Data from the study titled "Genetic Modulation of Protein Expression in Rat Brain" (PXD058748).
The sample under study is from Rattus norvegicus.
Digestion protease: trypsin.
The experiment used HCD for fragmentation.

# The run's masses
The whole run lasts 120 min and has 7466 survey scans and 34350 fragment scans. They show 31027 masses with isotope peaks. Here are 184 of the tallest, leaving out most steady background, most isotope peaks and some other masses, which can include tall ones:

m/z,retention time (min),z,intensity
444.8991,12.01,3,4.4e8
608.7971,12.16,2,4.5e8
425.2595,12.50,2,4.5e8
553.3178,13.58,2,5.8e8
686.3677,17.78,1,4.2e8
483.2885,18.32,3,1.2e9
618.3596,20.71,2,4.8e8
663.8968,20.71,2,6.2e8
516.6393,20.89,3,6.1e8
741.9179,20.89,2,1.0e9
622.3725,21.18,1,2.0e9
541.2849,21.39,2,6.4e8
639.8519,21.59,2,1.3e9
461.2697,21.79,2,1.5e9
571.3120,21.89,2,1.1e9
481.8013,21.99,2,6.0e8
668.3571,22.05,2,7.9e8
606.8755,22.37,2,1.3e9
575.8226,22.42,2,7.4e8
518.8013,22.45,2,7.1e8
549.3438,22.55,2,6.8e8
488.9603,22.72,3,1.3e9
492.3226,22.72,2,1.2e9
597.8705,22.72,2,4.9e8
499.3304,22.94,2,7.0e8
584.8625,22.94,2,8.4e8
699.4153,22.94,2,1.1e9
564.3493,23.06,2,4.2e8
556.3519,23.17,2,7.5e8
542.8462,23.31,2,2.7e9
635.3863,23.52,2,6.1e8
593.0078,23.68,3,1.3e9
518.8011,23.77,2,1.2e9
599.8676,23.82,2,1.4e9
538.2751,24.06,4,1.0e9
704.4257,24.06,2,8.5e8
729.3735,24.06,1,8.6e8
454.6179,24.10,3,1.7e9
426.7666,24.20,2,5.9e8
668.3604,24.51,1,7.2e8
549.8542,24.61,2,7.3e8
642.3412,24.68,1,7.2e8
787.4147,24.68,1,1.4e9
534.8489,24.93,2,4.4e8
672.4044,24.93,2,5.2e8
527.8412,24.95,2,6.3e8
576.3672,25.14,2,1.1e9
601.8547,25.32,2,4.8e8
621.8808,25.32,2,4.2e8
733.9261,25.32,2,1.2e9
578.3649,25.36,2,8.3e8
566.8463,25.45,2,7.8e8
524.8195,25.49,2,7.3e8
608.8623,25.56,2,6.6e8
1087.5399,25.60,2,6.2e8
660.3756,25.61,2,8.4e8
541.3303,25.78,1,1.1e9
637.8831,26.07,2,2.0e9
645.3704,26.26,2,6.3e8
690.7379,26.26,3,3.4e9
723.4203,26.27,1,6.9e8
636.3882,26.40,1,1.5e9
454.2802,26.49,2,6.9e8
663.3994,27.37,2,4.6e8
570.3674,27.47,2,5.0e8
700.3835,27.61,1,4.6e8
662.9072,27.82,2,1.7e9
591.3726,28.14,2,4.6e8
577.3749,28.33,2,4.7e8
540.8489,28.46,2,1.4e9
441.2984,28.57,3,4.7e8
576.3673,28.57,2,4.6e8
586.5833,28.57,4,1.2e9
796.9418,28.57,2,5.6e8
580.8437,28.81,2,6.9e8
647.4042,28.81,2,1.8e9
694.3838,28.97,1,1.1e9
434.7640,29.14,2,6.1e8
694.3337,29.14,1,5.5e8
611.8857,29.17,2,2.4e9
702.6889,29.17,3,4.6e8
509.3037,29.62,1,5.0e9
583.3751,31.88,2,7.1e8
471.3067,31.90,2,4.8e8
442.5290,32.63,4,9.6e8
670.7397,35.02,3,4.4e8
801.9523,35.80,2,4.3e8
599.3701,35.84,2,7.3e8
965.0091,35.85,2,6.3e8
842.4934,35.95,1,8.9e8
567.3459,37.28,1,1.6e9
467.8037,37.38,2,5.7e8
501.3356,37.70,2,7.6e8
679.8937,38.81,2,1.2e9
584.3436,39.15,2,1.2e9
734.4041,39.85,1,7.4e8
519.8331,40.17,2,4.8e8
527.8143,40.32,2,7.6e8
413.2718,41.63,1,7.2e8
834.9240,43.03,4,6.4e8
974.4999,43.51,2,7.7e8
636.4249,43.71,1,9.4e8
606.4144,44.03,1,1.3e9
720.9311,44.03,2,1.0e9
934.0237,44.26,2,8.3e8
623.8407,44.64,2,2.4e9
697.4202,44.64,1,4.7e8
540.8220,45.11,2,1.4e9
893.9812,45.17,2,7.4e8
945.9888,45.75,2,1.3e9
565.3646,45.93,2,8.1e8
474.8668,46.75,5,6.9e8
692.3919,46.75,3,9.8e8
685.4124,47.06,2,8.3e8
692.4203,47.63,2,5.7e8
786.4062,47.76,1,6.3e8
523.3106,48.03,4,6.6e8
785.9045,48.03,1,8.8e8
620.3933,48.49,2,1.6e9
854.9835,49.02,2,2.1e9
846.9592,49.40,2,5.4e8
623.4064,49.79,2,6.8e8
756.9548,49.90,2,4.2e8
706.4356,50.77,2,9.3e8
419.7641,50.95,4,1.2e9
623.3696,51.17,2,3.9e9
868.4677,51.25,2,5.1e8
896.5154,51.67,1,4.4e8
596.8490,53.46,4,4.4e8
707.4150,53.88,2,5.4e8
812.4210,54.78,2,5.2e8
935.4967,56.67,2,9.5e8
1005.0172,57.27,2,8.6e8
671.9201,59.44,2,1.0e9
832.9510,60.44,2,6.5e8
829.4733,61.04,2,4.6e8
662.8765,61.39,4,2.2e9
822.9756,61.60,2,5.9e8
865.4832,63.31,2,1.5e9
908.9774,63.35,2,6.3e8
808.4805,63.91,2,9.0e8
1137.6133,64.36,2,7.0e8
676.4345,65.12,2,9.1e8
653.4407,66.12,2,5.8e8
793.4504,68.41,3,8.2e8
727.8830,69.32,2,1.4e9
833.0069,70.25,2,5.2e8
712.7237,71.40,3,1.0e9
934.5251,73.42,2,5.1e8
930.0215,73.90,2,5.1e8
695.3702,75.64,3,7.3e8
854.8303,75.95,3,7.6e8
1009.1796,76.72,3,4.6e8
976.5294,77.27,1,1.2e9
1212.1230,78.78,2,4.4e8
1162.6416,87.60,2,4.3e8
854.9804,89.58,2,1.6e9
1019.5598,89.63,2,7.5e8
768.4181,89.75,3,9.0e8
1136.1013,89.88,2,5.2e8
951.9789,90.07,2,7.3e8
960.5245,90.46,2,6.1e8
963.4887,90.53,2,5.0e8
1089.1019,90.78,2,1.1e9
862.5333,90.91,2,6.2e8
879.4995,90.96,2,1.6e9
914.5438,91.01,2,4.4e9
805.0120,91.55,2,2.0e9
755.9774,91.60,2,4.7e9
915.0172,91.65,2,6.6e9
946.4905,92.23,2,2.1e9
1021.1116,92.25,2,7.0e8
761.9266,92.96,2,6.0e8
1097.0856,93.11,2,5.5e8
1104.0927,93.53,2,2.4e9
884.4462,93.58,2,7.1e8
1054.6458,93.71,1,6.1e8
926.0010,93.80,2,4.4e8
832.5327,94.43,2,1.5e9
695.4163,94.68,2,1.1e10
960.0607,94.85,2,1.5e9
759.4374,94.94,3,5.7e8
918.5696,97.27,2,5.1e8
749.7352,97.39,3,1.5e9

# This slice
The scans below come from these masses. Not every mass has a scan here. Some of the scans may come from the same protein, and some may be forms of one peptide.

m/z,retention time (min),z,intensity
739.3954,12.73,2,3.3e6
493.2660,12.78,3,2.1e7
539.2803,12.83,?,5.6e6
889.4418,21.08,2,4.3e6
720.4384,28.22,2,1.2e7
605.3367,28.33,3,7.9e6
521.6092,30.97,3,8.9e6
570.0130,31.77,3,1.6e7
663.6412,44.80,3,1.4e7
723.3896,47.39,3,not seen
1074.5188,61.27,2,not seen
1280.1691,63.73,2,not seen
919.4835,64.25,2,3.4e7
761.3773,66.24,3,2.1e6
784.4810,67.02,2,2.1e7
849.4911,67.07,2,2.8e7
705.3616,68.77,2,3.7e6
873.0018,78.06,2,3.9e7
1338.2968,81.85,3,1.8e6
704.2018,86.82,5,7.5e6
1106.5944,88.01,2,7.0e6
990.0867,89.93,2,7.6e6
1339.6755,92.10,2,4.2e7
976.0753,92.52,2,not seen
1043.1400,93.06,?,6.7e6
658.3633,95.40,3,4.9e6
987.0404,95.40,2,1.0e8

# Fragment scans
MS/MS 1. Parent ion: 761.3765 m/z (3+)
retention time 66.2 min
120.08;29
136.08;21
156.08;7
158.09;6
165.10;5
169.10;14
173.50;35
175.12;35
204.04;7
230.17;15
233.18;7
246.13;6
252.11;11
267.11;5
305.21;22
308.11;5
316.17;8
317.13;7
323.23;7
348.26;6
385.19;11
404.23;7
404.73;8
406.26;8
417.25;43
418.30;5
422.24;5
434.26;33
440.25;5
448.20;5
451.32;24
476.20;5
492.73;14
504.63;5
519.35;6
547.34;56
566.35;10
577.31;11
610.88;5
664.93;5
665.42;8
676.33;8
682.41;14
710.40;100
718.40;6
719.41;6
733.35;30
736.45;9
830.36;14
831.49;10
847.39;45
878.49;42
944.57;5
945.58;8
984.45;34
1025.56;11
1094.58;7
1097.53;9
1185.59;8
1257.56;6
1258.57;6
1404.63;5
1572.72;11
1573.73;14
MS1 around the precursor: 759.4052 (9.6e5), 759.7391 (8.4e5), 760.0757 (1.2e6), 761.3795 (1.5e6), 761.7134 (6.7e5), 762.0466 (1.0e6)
Putative peptide: (tmtpro)-ELYPAFC(cam)IHNGGSDLER (near certain)
From: Ubiquitin-protein ligase E3C (RGD1559986_predicted, A6KJM6)
Peaks accounted for:
120.08 → immonium F
136.08 → immonium Y
158.09 → y(1)-17
169.10 → int. PA
175.12 → y(1)
252.11 → int. HN
305.21 → cleaved tag
308.11 → int. FC(cam)
316.17 → int. PAF
406.26 → a(1)
417.25 → y(3)
434.26 → b(1)
476.20 → int. PAFC(cam)
492.73 → y(9)(2+)
519.35 → a(2)
547.34 → b(2)
676.33 → y(6)
682.41 → a(3)
710.40 → b(3)
733.35 → y(7)
830.36 → y(8)-17
847.39 → y(8)
878.49 → b(5)
984.45 → y(9)
1025.56 → b(6)
1097.53 → y(10)
1185.59 → b(7)
1257.56 → y(11)
1258.57 → y(11) 13C
1404.63 → y(12)
1572.72 → y(14)
1573.73 → y(14) 13C

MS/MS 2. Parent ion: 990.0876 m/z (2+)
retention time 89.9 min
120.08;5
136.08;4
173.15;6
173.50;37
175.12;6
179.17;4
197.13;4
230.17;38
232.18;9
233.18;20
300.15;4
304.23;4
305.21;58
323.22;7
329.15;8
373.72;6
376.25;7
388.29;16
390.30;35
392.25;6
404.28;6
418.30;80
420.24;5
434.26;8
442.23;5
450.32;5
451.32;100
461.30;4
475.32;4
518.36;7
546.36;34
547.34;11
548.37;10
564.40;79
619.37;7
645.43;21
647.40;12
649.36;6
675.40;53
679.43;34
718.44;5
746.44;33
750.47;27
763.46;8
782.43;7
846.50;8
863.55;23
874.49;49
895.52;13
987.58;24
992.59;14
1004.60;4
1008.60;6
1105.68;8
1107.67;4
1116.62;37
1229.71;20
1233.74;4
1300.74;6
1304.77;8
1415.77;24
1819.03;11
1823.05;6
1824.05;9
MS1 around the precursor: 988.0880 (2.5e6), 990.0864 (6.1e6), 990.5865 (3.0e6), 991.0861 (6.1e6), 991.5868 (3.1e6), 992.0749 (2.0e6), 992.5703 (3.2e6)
Putative peptide: (tmtpro)-LQEAQLELADIK(tmtpro) (near certain)
From: Protein phosphatase 1 regulatory subunit (Ppp1r12b, A6ICC9)
Peaks accounted for:
300.15 → int. LAD
305.21 → cleaved tag
329.15 → int. QEA
390.30 → a(1)
418.30 → b(1)
442.23 → int. EAQL
451.32 → y(1)
518.36 → a(2)
546.36 → b(2)
564.40 → y(2)
647.40 → a(3)
675.40 → b(3)
679.43 → y(3)
718.44 → a(4)
746.44 → b(4)
750.47 → y(4)
846.50 → a(5)
863.55 → y(5)
874.49 → b(5)
987.58 → b(6)
992.59 → y(6)
1105.68 → y(7)
1116.62 → b(7)
1229.71 → b(8)
1233.74 → y(8)
1300.74 → b(9)
1304.77 → y(9)
1415.77 → b(10)

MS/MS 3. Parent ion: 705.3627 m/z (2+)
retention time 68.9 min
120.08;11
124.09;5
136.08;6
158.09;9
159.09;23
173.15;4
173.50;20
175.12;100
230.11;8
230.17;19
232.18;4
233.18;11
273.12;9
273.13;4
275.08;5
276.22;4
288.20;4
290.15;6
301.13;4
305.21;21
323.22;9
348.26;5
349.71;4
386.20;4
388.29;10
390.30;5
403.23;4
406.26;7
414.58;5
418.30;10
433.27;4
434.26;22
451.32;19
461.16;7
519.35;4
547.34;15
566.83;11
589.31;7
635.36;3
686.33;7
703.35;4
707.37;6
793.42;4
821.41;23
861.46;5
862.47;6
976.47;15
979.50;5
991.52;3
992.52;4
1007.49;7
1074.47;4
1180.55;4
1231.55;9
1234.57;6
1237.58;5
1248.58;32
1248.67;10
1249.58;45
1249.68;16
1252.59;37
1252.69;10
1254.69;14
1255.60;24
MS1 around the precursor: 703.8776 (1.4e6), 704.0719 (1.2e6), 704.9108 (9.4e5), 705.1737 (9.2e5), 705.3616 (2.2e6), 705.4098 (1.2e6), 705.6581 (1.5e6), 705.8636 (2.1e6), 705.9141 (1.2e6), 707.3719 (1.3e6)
Putative peptide: (tmtpro)-ELC(cam)NWLDR (near certain)
From: Dystonin (Dst, A0A8I5ZQD4)
Peaks accounted for:
158.09 → y(1)-17
159.09 → immonium W
175.12 → y(1)
273.12 → y(2)-17
290.15 → y(2)
305.21 → cleaved tag
386.20 → y(3)-17
403.23 → y(3)
406.26 → a(1)
434.26 → b(1)
461.16 → int. C(cam)NW
519.35 → a(2)
547.34 → b(2)
589.31 → y(4)
686.33 → y(5)-17
703.35 → y(5)
707.37 → b(3)
793.42 → a(4)
821.41 → b(4)
976.47 → y(7)
979.50 → a(5)
1007.49 → b(5)

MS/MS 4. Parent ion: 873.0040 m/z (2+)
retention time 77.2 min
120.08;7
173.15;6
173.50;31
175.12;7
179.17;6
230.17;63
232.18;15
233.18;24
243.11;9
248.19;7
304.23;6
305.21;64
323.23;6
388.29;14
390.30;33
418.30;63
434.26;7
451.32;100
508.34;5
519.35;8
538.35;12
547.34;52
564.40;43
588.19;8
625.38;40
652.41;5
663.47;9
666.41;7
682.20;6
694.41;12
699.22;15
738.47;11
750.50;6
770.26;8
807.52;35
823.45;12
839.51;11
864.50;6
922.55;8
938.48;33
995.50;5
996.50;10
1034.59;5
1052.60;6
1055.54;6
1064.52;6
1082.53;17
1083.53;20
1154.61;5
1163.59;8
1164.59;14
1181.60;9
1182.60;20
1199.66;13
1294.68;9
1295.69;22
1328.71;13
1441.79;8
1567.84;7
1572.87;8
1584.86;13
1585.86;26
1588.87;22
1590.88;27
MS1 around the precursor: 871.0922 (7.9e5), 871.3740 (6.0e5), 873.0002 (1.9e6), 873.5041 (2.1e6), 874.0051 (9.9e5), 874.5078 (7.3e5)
Putative peptide: (tmtpro)-LEFEDGSVLK(tmtpro) (near certain)
From: Ubiquitin carboxyl-terminal hydrolase isozyme L1 (Uchl1, Q00981)
Peaks accounted for:
120.08 → immonium F
305.21 → cleaved tag
390.30 → a(1)
418.30 → b(1)
451.32 → y(1)
519.35 → a(2)
547.34 → b(2)
564.40 → y(2)
663.47 → y(3)
666.41 → a(3)
694.41 → b(3)
750.50 → y(4)
807.52 → y(5)
823.45 → b(4)
922.55 → y(6)
938.48 → b(5)
995.50 → b(6)
1064.52 → b(7)-18
1082.53 → b(7)
1083.53 → b(7) 13C
1163.59 → b(8)-18
1181.60 → b(8)
1294.68 → b(9)

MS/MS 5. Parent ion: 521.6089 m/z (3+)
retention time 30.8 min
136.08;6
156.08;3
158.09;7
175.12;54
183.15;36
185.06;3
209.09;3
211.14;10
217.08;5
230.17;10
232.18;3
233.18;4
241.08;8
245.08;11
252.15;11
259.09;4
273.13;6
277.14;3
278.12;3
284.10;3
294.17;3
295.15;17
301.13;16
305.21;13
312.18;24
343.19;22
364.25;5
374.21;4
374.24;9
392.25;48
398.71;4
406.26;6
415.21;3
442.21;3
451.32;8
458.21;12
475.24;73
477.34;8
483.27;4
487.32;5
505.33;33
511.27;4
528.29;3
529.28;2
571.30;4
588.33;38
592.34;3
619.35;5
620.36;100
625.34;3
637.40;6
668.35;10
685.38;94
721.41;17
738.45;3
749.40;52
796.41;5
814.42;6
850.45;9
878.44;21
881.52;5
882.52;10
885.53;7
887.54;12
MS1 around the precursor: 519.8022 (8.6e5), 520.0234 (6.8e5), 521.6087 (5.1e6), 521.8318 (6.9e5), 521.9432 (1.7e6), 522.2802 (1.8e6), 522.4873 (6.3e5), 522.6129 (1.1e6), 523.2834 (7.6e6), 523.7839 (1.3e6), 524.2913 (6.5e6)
Putative peptide: (tmtpro)-SLDEEPIYHR (near certain)
From: Protein phosphatase 1 regulatory subunit (Ppp1r12b, A6ICC9)
Peaks accounted for:
136.08 → immonium Y
158.09 → y(1)-17
175.12 → y(1)
183.15 → int. PI-28
211.14 → int. PI
217.08 → int. DE-28
241.08 → int. EE-18
245.08 → int. DE
259.09 → int. EE
273.13 → int. YH-28
294.17 → y(2)-18
295.15 → y(2)-17
301.13 → int. YH
305.21 → cleaved tag
312.18 → y(2)
343.19 → y(5)(2+)
364.25 → a(1)
374.21 → int. PIY
392.25 → b(1)
398.71 → y(6)-18(2+)
458.21 → y(3)-17
475.24 → y(3)
477.34 → a(2)
487.32 → b(2)-18
505.33 → b(2)
511.27 → int. PIYH
571.30 → y(4)-17
588.33 → y(4)
620.36 → b(3)
668.35 → y(5)-17
685.38 → y(5)
721.41 → a(4)
749.40 → b(4)
796.41 → y(6)-18
814.42 → y(6)
850.45 → a(5)
878.44 → b(5)

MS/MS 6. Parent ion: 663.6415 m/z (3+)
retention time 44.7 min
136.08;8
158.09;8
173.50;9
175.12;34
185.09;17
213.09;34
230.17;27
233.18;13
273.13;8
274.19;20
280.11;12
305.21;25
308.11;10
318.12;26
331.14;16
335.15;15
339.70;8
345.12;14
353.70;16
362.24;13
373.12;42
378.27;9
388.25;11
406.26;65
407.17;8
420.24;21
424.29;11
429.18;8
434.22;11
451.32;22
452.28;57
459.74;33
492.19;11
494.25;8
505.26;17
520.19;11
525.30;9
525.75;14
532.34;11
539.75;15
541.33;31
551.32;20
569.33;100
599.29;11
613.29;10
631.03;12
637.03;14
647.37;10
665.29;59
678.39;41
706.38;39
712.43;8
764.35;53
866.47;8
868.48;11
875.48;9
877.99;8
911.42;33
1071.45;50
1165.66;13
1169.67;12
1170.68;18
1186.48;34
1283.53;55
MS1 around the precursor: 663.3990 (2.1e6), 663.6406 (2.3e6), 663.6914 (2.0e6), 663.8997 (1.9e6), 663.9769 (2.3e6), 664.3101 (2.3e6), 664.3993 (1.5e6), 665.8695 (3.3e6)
Putative peptide: (tmtpro)-TYHPDC(cam)FVC(cam)AVC(cam)R (near certain)
From: Actin-binding LIM protein 2 (Ablim2, Q6KC51)
Peaks accounted for:
136.08 → immonium Y
158.09 → y(1)-17
175.12 → y(1)
185.09 → int. PD-28
213.09 → int. PD
280.11 → int. C(cam)F-28
305.21 → cleaved tag
308.11 → int. C(cam)F
318.12 → y(2)-17
331.14 → int. VC(cam)A
335.15 → y(2)
353.70 → b(3)(2+)
373.12 → int. PDC(cam)
378.27 → a(1)
406.26 → b(1)
407.17 → int. C(cam)FV
434.22 → y(3)
459.74 → b(5)(2+)
505.26 → y(4)
520.19 → int. PDC(cam)F
539.75 → b(6)(2+)
541.33 → a(2)
551.32 → b(2)-18
569.33 → b(2)
613.29 → b(7)(2+)
665.29 → y(5)
678.39 → a(3)
706.38 → b(3)
764.35 → y(6)
911.42 → y(7)
1071.45 → y(8)
1186.48 → y(9)
1283.53 → y(10)

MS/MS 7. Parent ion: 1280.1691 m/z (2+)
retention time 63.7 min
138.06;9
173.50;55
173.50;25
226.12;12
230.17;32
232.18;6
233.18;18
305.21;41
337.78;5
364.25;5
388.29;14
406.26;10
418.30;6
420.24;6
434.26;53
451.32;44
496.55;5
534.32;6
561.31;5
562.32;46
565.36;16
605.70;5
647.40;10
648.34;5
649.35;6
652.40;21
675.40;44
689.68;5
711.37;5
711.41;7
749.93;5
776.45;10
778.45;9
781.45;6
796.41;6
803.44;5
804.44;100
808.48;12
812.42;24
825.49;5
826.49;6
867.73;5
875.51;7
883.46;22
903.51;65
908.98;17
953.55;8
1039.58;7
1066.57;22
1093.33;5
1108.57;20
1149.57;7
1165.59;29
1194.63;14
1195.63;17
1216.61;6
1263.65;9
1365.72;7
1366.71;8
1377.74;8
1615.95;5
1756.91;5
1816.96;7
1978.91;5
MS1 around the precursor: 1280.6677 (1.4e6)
Putative peptide: (tmtpro)-EQLEVYQSLGPQAC(cam)SNK(tmtpro) (near certain)
From: Dystonin (Dst, A0A8I5ZQD4)
Peaks accounted for:
226.12 → int. PQ
305.21 → cleaved tag
406.26 → a(1)
434.26 → b(1)
451.32 → y(1)
534.32 → a(2)
562.32 → b(2)
565.36 → y(2)
647.40 → a(3)
652.40 → y(3)
675.40 → b(3)
776.45 → a(4)
804.44 → b(4)
812.42 → y(4)
875.51 → a(5)
883.46 → y(5)
903.51 → b(5)
1066.57 → b(6)
1108.57 → y(7)
1165.59 → y(8)
1194.63 → b(7)
1195.63 → b(7) 13C
1263.65 → b(8)-18
1365.72 → y(10)
1366.71 → y(10) 13C

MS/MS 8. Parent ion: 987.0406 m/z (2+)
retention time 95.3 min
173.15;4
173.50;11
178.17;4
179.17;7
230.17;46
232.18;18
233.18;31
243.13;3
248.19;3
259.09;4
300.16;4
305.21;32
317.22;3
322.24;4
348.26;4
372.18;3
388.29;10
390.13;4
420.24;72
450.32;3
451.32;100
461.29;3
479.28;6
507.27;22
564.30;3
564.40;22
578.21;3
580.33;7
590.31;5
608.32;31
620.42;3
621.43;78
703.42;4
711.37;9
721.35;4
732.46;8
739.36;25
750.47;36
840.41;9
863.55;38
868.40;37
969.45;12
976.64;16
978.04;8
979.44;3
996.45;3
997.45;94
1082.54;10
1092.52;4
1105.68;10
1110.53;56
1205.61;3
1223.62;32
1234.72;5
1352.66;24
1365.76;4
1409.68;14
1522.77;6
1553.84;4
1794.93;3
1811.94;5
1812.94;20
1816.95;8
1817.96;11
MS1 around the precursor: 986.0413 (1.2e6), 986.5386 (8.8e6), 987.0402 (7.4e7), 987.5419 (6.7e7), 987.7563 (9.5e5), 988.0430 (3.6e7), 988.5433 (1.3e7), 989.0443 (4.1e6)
Putative peptide: (tmtpro)-DSTMEEILEGLK(tmtpro) (near certain)
From: Serine protease inhibitor A3L (Serpina3l, P05544)
Peaks accounted for:
243.13 → int. EI
259.09 → int. EE
300.16 → int. LEG
305.21 → cleaved tag
372.18 → int. EEI
390.13 → int. MEE
420.24 → b(1)
451.32 → y(1)
479.28 → a(2)
507.27 → b(2)
564.40 → y(2)
580.33 → a(3)
590.31 → b(3)-18
608.32 → b(3)
621.43 → y(3)
711.37 → a(4)
721.35 → b(4)-18
732.46 → y(4)-18
739.36 → b(4)
750.47 → y(4)
840.41 → a(5)
863.55 → y(5)
868.40 → b(5)
969.45 → a(6)
976.64 → y(6)
978.04 → parent-18(2+)
979.44 → b(6)-18
997.45 → b(6)
1082.54 → a(7)
1092.52 → b(7)-18
1105.68 → y(7)
1110.53 → b(7)
1205.61 → b(8)-18
1223.62 → b(8)
1234.72 → y(8)
1352.66 → b(9)
1365.76 → y(9)
1409.68 → b(10)
1522.77 → b(11)
1553.84 → y(11)

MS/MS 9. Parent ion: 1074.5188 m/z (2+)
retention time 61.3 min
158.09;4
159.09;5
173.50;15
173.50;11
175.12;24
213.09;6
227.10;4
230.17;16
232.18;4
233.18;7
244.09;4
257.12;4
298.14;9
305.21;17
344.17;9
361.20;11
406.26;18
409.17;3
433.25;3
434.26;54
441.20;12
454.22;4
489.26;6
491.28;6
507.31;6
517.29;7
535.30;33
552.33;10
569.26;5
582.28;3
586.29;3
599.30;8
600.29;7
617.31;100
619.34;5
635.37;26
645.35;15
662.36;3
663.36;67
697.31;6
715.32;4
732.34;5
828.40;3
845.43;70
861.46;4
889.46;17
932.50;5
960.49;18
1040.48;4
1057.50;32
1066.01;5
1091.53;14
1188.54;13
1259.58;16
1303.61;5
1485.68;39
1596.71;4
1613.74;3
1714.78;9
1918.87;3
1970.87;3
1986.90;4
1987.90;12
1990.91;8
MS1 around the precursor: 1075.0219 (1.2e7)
Putative peptide: (tmtpro)-ETQPEAMPDLDQQWR (near certain)
From: ubiquitinyl hydrolase 1 (Usp11, A0A8L2QN44)
Peaks accounted for:
158.09 → y(1)-17
159.09 → immonium W
175.12 → y(1)
213.09 → int. PD
227.10 → int. PE
244.09 → int. DQ
257.12 → int. QQ
298.14 → int. PEA
305.21 → cleaved tag
344.17 → y(2)-17
361.20 → y(2)
406.26 → a(1)
434.26 → b(1)
441.20 → int. PDLD
489.26 → y(3)
507.31 → a(2)
517.29 → b(2)-18
535.30 → b(2)
569.26 → int. PDLDQ
599.30 → y(4)-18
600.29 → y(4)-17
617.31 → y(4)
635.37 → a(3)
645.35 → b(3)-18
663.36 → b(3)
697.31 → int. PDLDQQ
715.32 → y(5)-17
732.34 → y(5)
828.40 → y(6)-17
845.43 → y(6)
861.46 → a(5)
889.46 → b(5)
932.50 → a(6)
960.49 → b(6)
1040.48 → y(8)-17
1057.50 → y(8)
1066.01 → parent-17(2+)
1091.53 → b(7)
1188.54 → y(9)
1259.58 → y(10)
1303.61 → b(9)
1485.68 → y(12)
1596.71 → y(13)-17
1613.74 → y(13)
1714.78 → y(14)

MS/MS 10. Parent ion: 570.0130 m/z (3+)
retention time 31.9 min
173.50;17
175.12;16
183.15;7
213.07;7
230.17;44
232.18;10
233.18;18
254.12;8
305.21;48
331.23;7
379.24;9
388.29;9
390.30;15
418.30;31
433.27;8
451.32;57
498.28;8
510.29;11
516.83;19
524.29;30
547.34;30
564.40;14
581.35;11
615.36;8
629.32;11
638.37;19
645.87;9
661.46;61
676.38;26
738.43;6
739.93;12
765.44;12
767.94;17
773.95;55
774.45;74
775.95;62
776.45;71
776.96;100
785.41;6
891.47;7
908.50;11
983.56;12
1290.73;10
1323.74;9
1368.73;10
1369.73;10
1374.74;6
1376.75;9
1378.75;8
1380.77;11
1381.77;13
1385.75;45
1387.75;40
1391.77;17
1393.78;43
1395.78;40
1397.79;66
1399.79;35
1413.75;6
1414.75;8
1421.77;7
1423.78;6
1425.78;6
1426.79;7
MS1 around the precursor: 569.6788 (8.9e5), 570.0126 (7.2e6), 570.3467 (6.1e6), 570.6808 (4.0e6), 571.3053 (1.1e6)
Putative peptide: (tmtpro)-IEETNRPLK(tmtpro) (near certain)
From: non-specific serine/threonine protein kinase (Tnik, A0A0G2K490)
Peaks accounted for:
305.21 → cleaved tag
331.23 → y(3)(2+)
390.30 → a(1)
418.30 → b(1)
451.32 → y(1)
516.83 → y(6)(2+)
524.29 → b(6)(2+)
547.34 → b(2)
564.40 → y(2)
581.35 → y(7)(2+)
645.87 → y(8)(2+)
661.46 → y(3)
676.38 → b(3)
891.47 → b(5)
1290.73 → y(8)

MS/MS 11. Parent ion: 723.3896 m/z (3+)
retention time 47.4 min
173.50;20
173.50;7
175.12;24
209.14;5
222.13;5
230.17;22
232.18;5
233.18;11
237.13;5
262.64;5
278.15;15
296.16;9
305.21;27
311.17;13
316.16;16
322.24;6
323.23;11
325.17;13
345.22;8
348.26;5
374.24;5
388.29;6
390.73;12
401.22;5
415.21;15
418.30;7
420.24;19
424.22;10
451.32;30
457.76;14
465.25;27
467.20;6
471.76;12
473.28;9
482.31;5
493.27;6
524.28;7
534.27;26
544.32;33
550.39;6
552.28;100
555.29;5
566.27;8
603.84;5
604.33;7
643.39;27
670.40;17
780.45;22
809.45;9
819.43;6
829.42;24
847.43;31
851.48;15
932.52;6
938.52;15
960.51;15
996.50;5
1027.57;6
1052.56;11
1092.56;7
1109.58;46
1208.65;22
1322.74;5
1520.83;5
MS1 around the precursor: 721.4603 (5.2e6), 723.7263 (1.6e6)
Putative peptide: (tmtpro)-C(cam)SPPTLVGNSAHVAQGLR (near certain)
From: Actin-binding LIM protein 2 (Ablim2, Q6KC51)
Peaks accounted for:
175.12 → y(1)
209.14 → int. HV-28
237.13 → int. HV
278.15 → int. PPT-18
296.16 → int. PPT
305.21 → cleaved tag
345.22 → y(3)
390.73 → y(7)(2+)
465.25 → b(1)
473.28 → y(4)
524.28 → a(2)
534.27 → b(2)-18
544.32 → y(5)
552.28 → b(2)
555.29 → y(11)(2+)
643.39 → y(6)
780.45 → y(7)
819.43 → a(5)
829.42 → b(5)-18
847.43 → b(5)
851.48 → y(8)
932.52 → a(6)
938.52 → y(9)
960.51 → b(6)
1052.56 → y(10)
1092.56 → y(11)-17
1109.58 → y(11)
1208.65 → y(12)

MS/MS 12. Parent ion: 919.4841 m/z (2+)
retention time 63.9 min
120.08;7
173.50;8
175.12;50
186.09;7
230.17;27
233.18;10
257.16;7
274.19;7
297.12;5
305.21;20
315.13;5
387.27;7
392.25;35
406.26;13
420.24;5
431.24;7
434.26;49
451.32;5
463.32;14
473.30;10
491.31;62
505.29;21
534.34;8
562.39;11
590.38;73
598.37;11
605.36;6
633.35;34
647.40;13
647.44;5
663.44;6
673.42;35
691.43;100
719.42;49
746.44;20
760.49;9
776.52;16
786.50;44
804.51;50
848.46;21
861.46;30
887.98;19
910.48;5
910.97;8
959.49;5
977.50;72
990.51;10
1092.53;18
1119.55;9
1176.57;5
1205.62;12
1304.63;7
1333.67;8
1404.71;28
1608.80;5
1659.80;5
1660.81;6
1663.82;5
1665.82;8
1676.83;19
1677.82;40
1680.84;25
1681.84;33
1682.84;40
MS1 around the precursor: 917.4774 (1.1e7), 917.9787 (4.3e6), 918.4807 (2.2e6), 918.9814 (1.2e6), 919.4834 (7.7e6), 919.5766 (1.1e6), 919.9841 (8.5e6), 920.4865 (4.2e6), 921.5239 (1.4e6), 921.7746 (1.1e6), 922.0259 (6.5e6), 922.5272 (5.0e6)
Putative peptide: (tmtpro)-EAQLDEEGQFLVR (near certain)
From: Guanylate cyclase soluble subunit beta-1 (Gucy1b1, P20595)
Peaks accounted for:
120.08 → immonium F
175.12 → y(1)
257.16 → y(2)-17
274.19 → y(2)
297.12 → int. EGQ-18
305.21 → cleaved tag
315.13 → int. EGQ
387.27 → y(3)
406.26 → a(1)
434.26 → b(1)
505.29 → b(2)
534.34 → y(4)
605.36 → a(3)
633.35 → b(3)
719.42 → y(6)
746.44 → b(4)
848.46 → y(7)
861.46 → b(5)
910.48 → parent-18(2+)
910.97 → parent-17(2+)
959.49 → y(8)-18
977.50 → y(8)
990.51 → b(6)
1092.53 → y(9)
1119.55 → b(7)
1176.57 → b(8)
1205.62 → y(10)
1304.63 → b(9)
1333.67 → y(11)
1404.71 → y(12)

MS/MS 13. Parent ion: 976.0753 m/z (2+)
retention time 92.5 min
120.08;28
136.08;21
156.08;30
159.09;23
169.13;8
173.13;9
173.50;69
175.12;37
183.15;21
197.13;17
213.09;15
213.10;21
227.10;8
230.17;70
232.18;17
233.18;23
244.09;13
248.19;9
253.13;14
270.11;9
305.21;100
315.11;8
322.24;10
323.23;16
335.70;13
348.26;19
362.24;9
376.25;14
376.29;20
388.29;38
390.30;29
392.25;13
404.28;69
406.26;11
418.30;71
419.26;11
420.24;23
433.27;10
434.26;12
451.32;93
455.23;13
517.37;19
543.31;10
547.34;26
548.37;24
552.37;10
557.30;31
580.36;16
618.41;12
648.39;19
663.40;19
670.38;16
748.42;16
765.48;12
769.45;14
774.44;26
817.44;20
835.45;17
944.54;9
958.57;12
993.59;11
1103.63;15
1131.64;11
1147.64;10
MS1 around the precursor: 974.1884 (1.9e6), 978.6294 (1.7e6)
Putative peptide: (tmtpro)-VITFIDLAGHEK(tmtpro) (near certain)
From: GTP-binding protein 1 (Gtpbp1, D2XV59)
Peaks accounted for:
120.08 → immonium F
305.21 → cleaved tag
376.29 → a(1)
404.28 → b(1)
451.32 → y(1)
517.37 → b(2)
580.36 → y(2)
618.41 → b(3)
765.48 → b(4)
774.44 → y(4)
958.57 → y(6)
993.59 → b(6)

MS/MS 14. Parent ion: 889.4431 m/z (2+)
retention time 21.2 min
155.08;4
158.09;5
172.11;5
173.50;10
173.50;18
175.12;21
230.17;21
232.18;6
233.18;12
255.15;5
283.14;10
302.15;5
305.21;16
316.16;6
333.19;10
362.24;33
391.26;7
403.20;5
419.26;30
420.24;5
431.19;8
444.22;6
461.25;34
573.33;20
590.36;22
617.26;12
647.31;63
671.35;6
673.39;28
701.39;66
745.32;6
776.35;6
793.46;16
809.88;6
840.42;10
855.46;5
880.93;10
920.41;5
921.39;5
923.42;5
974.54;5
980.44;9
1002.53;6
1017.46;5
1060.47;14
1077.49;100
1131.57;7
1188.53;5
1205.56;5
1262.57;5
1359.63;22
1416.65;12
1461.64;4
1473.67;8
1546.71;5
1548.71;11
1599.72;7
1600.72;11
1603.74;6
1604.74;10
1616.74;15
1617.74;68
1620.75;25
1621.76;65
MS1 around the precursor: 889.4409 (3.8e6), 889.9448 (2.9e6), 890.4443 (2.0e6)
Putative peptide: (tmtpro)-GGPGQPGFEGEQGTR (near certain)
From: Collagen alpha-3(VI) chain (Col6a3, A0A8I6AHL9)
Peaks accounted for:
155.08 → int. GP
158.09 → y(1)-17
175.12 → y(1)
283.14 → int. PGQ
302.15 → int. PGF
305.21 → cleaved tag
316.16 → y(3)-17
333.19 → y(3)
362.24 → b(1)
391.26 → a(2)
419.26 → b(2)
431.19 → int. PGFE
444.22 → y(4)-17
461.25 → y(4)
573.33 → b(4)
617.26 → int. PGFEGE
647.31 → y(6)
673.39 → a(5)
701.39 → b(5)
776.35 → y(7)
855.46 → b(7)
880.93 → parent-17(2+)
923.42 → y(8)
974.54 → a(8)
980.44 → y(9)
1002.53 → b(8)
1060.47 → y(10)-17
1077.49 → y(10)
1131.57 → b(9)
1188.53 → y(11)-17
1205.56 → y(11)
1262.57 → y(12)
1359.63 → y(13)
1416.65 → y(14)

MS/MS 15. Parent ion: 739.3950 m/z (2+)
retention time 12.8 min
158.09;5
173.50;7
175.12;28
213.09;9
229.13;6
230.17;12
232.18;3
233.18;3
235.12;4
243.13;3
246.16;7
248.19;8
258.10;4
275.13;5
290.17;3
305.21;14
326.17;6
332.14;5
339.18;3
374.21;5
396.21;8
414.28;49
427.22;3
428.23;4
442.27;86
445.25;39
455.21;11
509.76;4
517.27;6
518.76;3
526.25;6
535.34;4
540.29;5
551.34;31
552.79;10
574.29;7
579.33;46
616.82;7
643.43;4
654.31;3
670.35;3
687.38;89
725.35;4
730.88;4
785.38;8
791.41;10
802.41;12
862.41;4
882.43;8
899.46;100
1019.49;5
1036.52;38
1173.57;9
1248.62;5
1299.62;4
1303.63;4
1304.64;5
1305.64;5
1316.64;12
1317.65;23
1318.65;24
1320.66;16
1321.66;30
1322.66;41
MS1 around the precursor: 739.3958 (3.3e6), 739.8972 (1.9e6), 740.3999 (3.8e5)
Putative peptide: (tmtpro)-HHPDLEAQAR (near certain)
From: Neurosecretory protein VGF (Vgf, P20156)
Peaks accounted for:
158.09 → y(1)-17
175.12 → y(1)
213.09 → int. PD
229.13 → y(2)-17
235.12 → int. HP
243.13 → int. LE
246.16 → y(2)
305.21 → cleaved tag
326.17 → int. PDL
374.21 → y(3)
414.28 → a(1)
428.23 → y(4)-17
442.27 → b(1)
445.25 → y(4)
455.21 → int. PDLE
509.76 → y(9)-18(2+)
517.27 → b(6)(2+)
518.76 → y(9)(2+)
526.25 → int. PDLEA
551.34 → a(2)
552.79 → b(7)(2+)
574.29 → y(5)
579.33 → b(2)
616.82 → b(8)(2+)
654.31 → int. PDLEAQ
670.35 → y(6)-17
687.38 → y(6)
730.88 → parent-17(2+)
785.38 → y(7)-17
791.41 → b(4)
802.41 → y(7)
882.43 → y(8)-17
899.46 → y(8)
1019.49 → y(9)-17
1036.52 → y(9)

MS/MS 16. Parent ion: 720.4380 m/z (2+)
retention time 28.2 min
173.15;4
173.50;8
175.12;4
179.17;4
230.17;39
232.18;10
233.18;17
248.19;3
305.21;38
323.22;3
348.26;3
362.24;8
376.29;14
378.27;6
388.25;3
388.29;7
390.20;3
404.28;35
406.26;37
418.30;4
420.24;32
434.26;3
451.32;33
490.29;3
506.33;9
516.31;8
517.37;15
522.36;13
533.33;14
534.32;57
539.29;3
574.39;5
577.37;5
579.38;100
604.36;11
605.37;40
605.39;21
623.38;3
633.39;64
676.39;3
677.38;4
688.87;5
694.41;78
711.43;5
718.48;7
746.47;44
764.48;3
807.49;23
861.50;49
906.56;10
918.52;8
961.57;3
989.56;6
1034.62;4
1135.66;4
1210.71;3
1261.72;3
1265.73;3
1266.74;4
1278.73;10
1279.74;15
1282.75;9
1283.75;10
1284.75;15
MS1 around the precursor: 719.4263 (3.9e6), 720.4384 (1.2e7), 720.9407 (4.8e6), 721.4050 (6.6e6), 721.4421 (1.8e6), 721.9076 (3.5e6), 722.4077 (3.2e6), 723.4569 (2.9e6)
Putative peptide: (tmtpro)-TQVGVEAK(tmtpro) (likely)
From: RCG30538 (rCG_30538, A6KN25), if the peptide is right
Peaks accounted for:
305.21 → cleaved tag
378.27 → a(1)
406.26 → b(1)
451.32 → y(1)
506.33 → a(2)
516.31 → b(2)-18
522.36 → y(2)
534.32 → b(2)
605.39 → a(3)
633.39 → b(3)
711.43 → parent-18(2+)
807.49 → y(5)
906.56 → y(6)
918.52 → b(6)
961.57 → a(7)
989.56 → b(7)
1034.62 → y(7)

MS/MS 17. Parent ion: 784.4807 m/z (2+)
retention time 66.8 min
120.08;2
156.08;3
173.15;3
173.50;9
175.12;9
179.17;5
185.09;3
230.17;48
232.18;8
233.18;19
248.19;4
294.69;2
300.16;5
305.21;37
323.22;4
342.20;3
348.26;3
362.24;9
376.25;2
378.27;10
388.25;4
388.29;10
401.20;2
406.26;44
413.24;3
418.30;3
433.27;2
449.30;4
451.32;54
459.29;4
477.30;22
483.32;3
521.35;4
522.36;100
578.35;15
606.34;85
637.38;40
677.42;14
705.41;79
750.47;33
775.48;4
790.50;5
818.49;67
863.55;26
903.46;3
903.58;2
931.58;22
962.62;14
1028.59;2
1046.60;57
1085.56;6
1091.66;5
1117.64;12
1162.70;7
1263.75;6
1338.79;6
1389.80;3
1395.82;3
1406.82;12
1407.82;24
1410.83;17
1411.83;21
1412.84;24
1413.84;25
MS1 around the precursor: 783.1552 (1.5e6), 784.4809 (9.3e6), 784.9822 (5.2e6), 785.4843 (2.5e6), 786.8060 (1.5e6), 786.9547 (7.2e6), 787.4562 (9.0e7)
Putative peptide: (tmtpro)-TAEVLLDAK(tmtpro) (near certain)
From: Dystonin (Dst, A0A8I5ZQD4)
Peaks accounted for:
300.16 → int. AEV
305.21 → cleaved tag
342.20 → int. EVL
378.27 → a(1)
406.26 → b(1)
413.24 → int. AEVL
449.30 → a(2)
451.32 → y(1)
459.29 → b(2)-18
477.30 → b(2)
522.36 → y(2)
578.35 → a(3)
606.34 → b(3)
637.38 → y(3)
677.42 → a(4)
705.41 → b(4)
750.47 → y(4)
775.48 → parent-18(2+)
790.50 → a(5)
818.49 → b(5)
863.55 → y(5)
903.58 → a(6)
931.58 → b(6)
962.62 → y(6)
1028.59 → b(7)-18
1046.60 → b(7)
1091.66 → y(7)
1117.64 → b(8)
1162.70 → y(8)

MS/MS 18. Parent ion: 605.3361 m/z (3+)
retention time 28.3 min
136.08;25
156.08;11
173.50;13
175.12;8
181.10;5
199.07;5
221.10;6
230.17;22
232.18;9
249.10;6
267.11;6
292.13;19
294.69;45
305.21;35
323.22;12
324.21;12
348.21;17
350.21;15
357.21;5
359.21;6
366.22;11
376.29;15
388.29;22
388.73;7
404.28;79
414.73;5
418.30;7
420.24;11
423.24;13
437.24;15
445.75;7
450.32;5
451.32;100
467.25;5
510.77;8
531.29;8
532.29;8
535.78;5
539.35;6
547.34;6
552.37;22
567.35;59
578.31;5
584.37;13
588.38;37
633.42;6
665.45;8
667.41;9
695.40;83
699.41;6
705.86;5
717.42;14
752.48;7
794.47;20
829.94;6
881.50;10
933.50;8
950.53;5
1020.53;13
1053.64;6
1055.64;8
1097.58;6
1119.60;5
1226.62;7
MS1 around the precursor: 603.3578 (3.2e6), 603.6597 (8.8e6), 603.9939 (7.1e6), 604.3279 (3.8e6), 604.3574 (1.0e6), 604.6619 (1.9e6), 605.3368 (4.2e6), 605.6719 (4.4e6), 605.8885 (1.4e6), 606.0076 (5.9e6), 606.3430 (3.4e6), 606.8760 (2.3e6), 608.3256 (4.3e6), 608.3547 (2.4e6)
Putative peptide: (tmtpro)-VYQVSSEEHK(tmtpro) (near certain)
From: Formin 2 (Fmn2, A0A8I6AUE2)
Peaks accounted for:
136.08 → immonium Y
249.10 → int. EH-18
267.11 → int. EH
292.13 → int. YQ
294.69 → y(2)(2+)
305.21 → cleaved tag
350.21 → y(3)-18(2+)
359.21 → y(3)(2+)
376.29 → a(1)
404.28 → b(1)
414.73 → y(4)-18(2+)
451.32 → y(1)
467.25 → y(5)(2+)
510.77 → y(6)(2+)
539.35 → a(2)
567.35 → b(2)
588.38 → y(2)
667.41 → a(3)
695.40 → b(3)
699.41 → y(3)-18
705.86 → y(9)(2+)
717.42 → y(3)
794.47 → b(4)
881.50 → b(5)
933.50 → y(5)
950.53 → b(6)-18
1020.53 → y(6)
1097.58 → b(7)
1119.60 → y(7)
1226.62 → b(8)

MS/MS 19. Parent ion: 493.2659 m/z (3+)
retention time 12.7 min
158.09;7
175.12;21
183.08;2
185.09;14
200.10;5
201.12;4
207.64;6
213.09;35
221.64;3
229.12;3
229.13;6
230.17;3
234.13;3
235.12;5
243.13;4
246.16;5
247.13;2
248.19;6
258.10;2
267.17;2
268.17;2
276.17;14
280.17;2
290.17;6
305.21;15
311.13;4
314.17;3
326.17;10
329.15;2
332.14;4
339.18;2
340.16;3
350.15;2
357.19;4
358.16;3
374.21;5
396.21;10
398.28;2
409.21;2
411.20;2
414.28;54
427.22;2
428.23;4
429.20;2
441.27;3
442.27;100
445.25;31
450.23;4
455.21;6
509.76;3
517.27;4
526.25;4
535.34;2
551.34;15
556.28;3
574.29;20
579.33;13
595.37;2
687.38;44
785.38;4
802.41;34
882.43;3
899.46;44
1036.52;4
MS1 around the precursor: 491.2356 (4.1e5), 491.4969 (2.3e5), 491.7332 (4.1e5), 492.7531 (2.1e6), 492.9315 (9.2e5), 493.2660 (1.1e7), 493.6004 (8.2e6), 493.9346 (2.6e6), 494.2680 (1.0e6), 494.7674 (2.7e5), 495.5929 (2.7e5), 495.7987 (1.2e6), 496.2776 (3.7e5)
Same neutral mass as scan 15, in a different charge state and at about the same time. The peaks in common include scan 15's y(2), y(3), y(4), y(5), y(6), y(7), y(8) and y(9).
Putative peptide: (tmtpro)-HHPDLEAQAR (near certain)
From: Neurosecretory protein VGF (Vgf, P20156)
Peaks accounted for:
158.09 → y(1)-17
175.12 → y(1)
185.09 → int. PD-28
200.10 → int. AQ
201.12 → int. DL-28
213.09 → int. PD
221.64 → b(1)(2+)
229.12 → int. DL
229.13 → y(2)-17
235.12 → int. HP
243.13 → int. LE
246.16 → y(2)
290.17 → b(2)(2+)
305.21 → cleaved tag
311.13 → int. EAQ-18
314.17 → int. LEA
326.17 → int. PDL
329.15 → int. EAQ
350.15 → int. HPD
357.19 → y(3)-17
358.16 → int. DLE
374.21 → y(3)
396.21 → b(4)(2+)
414.28 → a(1)
428.23 → y(4)-17
429.20 → int. DLEA
442.27 → b(1)
445.25 → y(4)
450.23 → y(8)(2+)
455.21 → int. PDLE
509.76 → y(9)-18(2+)
517.27 → b(6)(2+)
526.25 → int. PDLEA
551.34 → a(2)
556.28 → y(5)-18
574.29 → y(5)
579.33 → b(2)
687.38 → y(6)
785.38 → y(7)-17
802.41 → y(7)
882.43 → y(8)-17
899.46 → y(8)
1036.52 → y(9)

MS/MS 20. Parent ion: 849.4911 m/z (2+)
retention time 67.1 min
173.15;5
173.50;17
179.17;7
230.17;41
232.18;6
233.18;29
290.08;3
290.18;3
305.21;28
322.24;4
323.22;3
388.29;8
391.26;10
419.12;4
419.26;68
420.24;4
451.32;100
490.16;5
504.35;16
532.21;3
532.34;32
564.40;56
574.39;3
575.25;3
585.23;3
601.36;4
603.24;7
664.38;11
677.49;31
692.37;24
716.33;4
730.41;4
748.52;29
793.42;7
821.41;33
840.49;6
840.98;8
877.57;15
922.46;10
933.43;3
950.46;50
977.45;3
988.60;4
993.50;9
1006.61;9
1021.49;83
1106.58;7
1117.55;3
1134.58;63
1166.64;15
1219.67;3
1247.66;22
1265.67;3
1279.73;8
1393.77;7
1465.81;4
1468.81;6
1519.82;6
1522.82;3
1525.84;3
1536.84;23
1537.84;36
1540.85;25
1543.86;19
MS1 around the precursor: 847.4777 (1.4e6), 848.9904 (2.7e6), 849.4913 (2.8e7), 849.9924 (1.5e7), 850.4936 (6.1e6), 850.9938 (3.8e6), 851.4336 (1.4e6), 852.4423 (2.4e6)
Putative peptide: (tmtpro)-NLC(cam)EEALLK(tmtpro) (near certain)
From: Armadillo repeat-containing protein 1 (Armc1, A0A9K3Y717)
Peaks accounted for:
290.08 → int. C(cam)E
305.21 → cleaved tag
391.26 → a(1)
419.12 → int. C(cam)EE
419.26 → b(1)
451.32 → y(1)
490.16 → int. C(cam)EEA
504.35 → a(2)
532.21 → int. LC(cam)EE
532.34 → b(2)
564.40 → y(2)
664.38 → a(3)
677.49 → y(3)
692.37 → b(3)
748.52 → y(4)
793.42 → a(4)
821.41 → b(4)
840.49 → parent-18(2+)
840.98 → parent-17(2+)
877.57 → y(5)
922.46 → a(5)
933.43 → b(5)-17
950.46 → b(5)
988.60 → y(6)-18
993.50 → a(6)
1006.61 → y(6)
1021.49 → b(6)
1106.58 → a(7)
1117.55 → b(7)-17
1134.58 → b(7)
1166.64 → y(7)
1219.67 → a(8)
1247.66 → b(8)
1279.73 → y(8)

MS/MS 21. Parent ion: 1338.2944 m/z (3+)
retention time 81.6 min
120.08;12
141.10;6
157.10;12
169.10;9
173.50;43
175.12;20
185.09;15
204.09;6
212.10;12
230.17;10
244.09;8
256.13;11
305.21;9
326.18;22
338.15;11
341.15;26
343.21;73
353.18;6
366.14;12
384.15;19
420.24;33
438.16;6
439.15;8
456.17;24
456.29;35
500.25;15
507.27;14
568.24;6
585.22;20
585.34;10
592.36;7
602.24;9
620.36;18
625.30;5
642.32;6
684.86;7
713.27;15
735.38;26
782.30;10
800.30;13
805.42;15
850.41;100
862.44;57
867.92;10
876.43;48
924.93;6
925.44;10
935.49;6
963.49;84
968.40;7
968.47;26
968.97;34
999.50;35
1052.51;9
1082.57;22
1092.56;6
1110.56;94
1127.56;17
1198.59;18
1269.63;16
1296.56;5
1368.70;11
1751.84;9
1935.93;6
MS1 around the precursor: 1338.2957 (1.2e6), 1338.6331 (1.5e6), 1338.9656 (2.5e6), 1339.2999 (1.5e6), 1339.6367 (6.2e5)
Putative peptide: (tmtpro)-DSLDDLFPNEDEQSPAPSPGGGDVAAQHGGYEIPAR (near certain)
From: Kinesin light chain (Klc2, A0A8I5Y868)
Peaks accounted for:
120.08 → immonium F
141.10 → int. PA-28
157.10 → int. SP-28
169.10 → int. PA
175.12 → y(1)
185.09 → int. SP
212.10 → int. PN
244.09 → int. NE
256.13 → int. SPA
305.21 → cleaved tag
326.18 → y(3)-17
341.15 → int. PNE
343.21 → y(3)
353.18 → int. SPAP
384.15 → int. PGGGD
420.24 → b(1)
456.17 → int. PNED
456.29 → y(4)
500.25 → y(9)(2+)
507.27 → b(2)
585.22 → int. PNEDE
585.34 → y(5)
592.36 → a(3)
620.36 → b(3)
684.86 → y(13)(2+)
713.27 → int. PNEDEQ
735.38 → b(4)
805.42 → y(7)
850.41 → b(5)
862.44 → y(8)
867.92 → y(18)-17(2+)
876.43 → y(18)(2+)
935.49 → a(6)
963.49 → b(6)
968.47 → y(20)(2+)
968.97 → y(20)(2+) 13C
999.50 → y(9)
1052.51 → y(22)(2+)
1082.57 → a(7)
1092.56 → b(7)-18
1110.56 → b(7)
1127.56 → y(10)
1198.59 → y(11)
1269.63 → y(12)
1368.70 → y(13)
1751.84 → y(18)
1935.93 → y(20)

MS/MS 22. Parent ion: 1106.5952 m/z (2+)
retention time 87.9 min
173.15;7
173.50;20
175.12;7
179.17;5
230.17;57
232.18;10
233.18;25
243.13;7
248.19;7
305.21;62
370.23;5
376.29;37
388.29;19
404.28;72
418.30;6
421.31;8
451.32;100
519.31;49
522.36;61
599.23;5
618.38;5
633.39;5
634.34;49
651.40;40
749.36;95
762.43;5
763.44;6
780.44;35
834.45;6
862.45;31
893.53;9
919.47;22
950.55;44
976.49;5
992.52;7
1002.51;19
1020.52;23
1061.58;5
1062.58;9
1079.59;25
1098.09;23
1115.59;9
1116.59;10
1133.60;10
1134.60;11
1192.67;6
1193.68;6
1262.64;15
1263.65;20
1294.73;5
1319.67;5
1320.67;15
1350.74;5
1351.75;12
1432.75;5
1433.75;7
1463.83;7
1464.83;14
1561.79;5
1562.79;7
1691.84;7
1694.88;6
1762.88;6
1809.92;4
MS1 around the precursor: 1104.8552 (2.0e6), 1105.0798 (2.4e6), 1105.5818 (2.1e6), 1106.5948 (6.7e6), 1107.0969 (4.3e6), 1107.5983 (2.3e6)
Putative peptide: (tmtpro)-VDDDLGTIEGLEEAK(tmtpro) (near certain)
From: Myosin-10 (Myh10, Q9JLT0)
Peaks accounted for:
243.13 → int. IE
305.21 → cleaved tag
376.29 → a(1)
404.28 → b(1)
451.32 → y(1)
519.31 → b(2)
522.36 → y(2)
633.39 → y(3)-18
634.34 → b(3)
651.40 → y(3)
749.36 → b(4)
762.43 → y(4)-18
780.44 → y(4)
834.45 → a(5)
862.45 → b(5)
893.53 → y(5)
919.47 → b(6)
950.55 → y(6)
992.52 → a(7)
1002.51 → b(7)-18
1020.52 → b(7)
1061.58 → y(7)-18
1079.59 → y(7)
1098.09 → parent-17(2+)
1115.59 → b(8)-18
1116.59 → b(8)-18 13C
1133.60 → b(8)
1134.60 → b(8) 13C
1192.67 → y(8)
1193.68 → y(8) 13C
1262.64 → b(9)
1263.65 → b(9) 13C
1319.67 → b(10)
1350.74 → y(10)
1432.75 → b(11)
1433.75 → b(11) 13C
1463.83 → y(11)
1561.79 → b(12)
1562.79 → b(12) 13C

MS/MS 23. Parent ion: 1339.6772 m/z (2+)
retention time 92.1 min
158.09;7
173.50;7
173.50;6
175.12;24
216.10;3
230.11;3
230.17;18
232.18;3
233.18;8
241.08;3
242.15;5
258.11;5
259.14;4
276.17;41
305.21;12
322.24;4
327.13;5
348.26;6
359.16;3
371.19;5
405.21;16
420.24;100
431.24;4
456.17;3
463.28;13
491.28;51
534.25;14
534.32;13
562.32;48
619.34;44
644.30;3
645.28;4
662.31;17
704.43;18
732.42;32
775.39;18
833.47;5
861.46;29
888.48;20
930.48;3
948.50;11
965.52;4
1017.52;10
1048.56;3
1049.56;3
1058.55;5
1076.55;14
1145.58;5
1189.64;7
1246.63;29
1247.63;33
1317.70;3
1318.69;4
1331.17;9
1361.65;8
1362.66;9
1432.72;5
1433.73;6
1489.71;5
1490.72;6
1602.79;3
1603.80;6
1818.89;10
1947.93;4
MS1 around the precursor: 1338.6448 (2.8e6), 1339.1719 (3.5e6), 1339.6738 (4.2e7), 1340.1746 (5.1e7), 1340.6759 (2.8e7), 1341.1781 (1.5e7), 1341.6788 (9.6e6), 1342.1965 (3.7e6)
Putative peptide: (tmtpro)-DAAGLESQLQDTQELLQEETR (near certain)
From: Myosin-10 (Myh10, Q9JLT0)
Peaks accounted for:
158.09 → y(1)-17
175.12 → y(1)
216.10 → int. SQ
230.11 → int. TQ
242.15 → int. QL
258.11 → int. QE
259.14 → y(2)-17
276.17 → y(2)
305.21 → cleaved tag
359.16 → int. TQE
371.19 → int. QEL
405.21 → y(3)
420.24 → b(1)
463.28 → a(2)
491.28 → b(2)
534.25 → y(4)
534.32 → a(3)
562.32 → b(3)
619.34 → b(4)
644.30 → y(5)-18
645.28 → y(5)-17
662.31 → y(5)
704.43 → a(5)
732.42 → b(5)
775.39 → y(6)
833.47 → a(6)
861.46 → b(6)
888.48 → y(7)
930.48 → b(7)-18
948.50 → b(7)
1017.52 → y(8)
1048.56 → a(8)
1049.56 → a(8) 13C
1058.55 → b(8)-18
1076.55 → b(8)
1145.58 → y(9)
1189.64 → b(9)
1246.63 → y(10)
1247.63 → y(10) 13C
1317.70 → b(10)
1318.69 → b(10) 13C
1331.17 → parent-17(2+)
1361.65 → y(11)
1362.66 → y(11) 13C
1432.72 → b(11)
1433.73 → b(11) 13C
1489.71 → y(12)
1490.72 → y(12) 13C
1602.79 → y(13)
1603.80 → y(13) 13C

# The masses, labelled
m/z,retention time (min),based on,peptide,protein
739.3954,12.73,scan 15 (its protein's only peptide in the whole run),(tmtpro)-HHPDLEAQAR,Vgf (rests on one peptide)
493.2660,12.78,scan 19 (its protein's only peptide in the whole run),(tmtpro)-HHPDLEAQAR,Vgf (rests on one peptide)
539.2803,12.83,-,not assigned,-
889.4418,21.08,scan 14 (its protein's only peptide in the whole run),(tmtpro)-GGPGQPGFEGEQGTR,Col6a3 (rests on one peptide)
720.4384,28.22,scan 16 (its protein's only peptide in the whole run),(tmtpro)-TQVGVEAK(tmtpro) (uncertain),"RCG30538 (A6KN25), if the peptide is right (rests on one peptide)"
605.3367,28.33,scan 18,(tmtpro)-VYQVSSEEHK(tmtpro),Fmn2
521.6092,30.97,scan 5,(tmtpro)-SLDEEPIYHR,Ppp1r12b
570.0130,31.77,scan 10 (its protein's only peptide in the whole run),(tmtpro)-IEETNRPLK(tmtpro),Tnik (rests on one peptide)
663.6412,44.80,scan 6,(tmtpro)-TYHPDC(cam)FVC(cam)AVC(cam)R,Ablim2
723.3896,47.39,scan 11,(tmtpro)-C(cam)SPPTLVGNSAHVAQGLR,Ablim2
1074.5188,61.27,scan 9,(tmtpro)-ETQPEAMPDLDQQWR,Usp11
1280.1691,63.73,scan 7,(tmtpro)-EQLEVYQSLGPQAC(cam)SNK(tmtpro),Dst
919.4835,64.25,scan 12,(tmtpro)-EAQLDEEGQFLVR,Gucy1b1
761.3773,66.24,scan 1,(tmtpro)-ELYPAFC(cam)IHNGGSDLER,Ubiquitin-protein ligase E3C (A6KJM6)
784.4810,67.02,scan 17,(tmtpro)-TAEVLLDAK(tmtpro),Dst
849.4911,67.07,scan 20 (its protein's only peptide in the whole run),(tmtpro)-NLC(cam)EEALLK(tmtpro),Armc1 (rests on one peptide)
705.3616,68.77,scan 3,(tmtpro)-ELC(cam)NWLDR,Dst
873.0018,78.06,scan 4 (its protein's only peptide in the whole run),(tmtpro)-LEFEDGSVLK(tmtpro),Uchl1 (rests on one peptide)
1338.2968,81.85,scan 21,(tmtpro)-DSLDDLFPNEDEQSPAPSPGGGDVAAQHGGYEIPAR,Klc2
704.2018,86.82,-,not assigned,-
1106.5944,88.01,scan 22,(tmtpro)-VDDDLGTIEGLEEAK(tmtpro),Myh10
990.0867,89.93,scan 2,(tmtpro)-LQEAQLELADIK(tmtpro),Ppp1r12b
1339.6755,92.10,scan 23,(tmtpro)-DAAGLESQLQDTQELLQEETR,Myh10
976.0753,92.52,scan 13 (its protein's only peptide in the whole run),(tmtpro)-VITFIDLAGHEK(tmtpro),Gtpbp1 (rests on one peptide)
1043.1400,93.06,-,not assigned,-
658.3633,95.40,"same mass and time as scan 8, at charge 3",(tmtpro)-DSTMEEILEGLK(tmtpro),Serpina3l
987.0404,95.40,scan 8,(tmtpro)-DSTMEEILEGLK(tmtpro),Serpina3l

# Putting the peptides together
- Scans 2 and 5: 2 peptides of Protein phosphatase 1 regulatory subunit (Ppp1r12b, A6ICC9). These scans cover residues 709-718 and 895-906 of its 993 residues.
- Scans 3, 7 and 17: 3 peptides of Dystonin (Dst, A0A8I5ZQD4). These scans cover residues 4202-4210, 5176-5192 and 5823-5830 of its 7701 residues.
- Scans 6 and 11: 2 peptides of Actin-binding LIM protein 2 (Ablim2, Q6KC51). These scans cover residues 101-113 and 134-151 of its 612 residues.
- Scans 22 and 23: 2 peptides of Myosin-10 (Myh10, Q9JLT0). These scans cover residues 1309-1329 and 1380-1394 of its 1976 residues.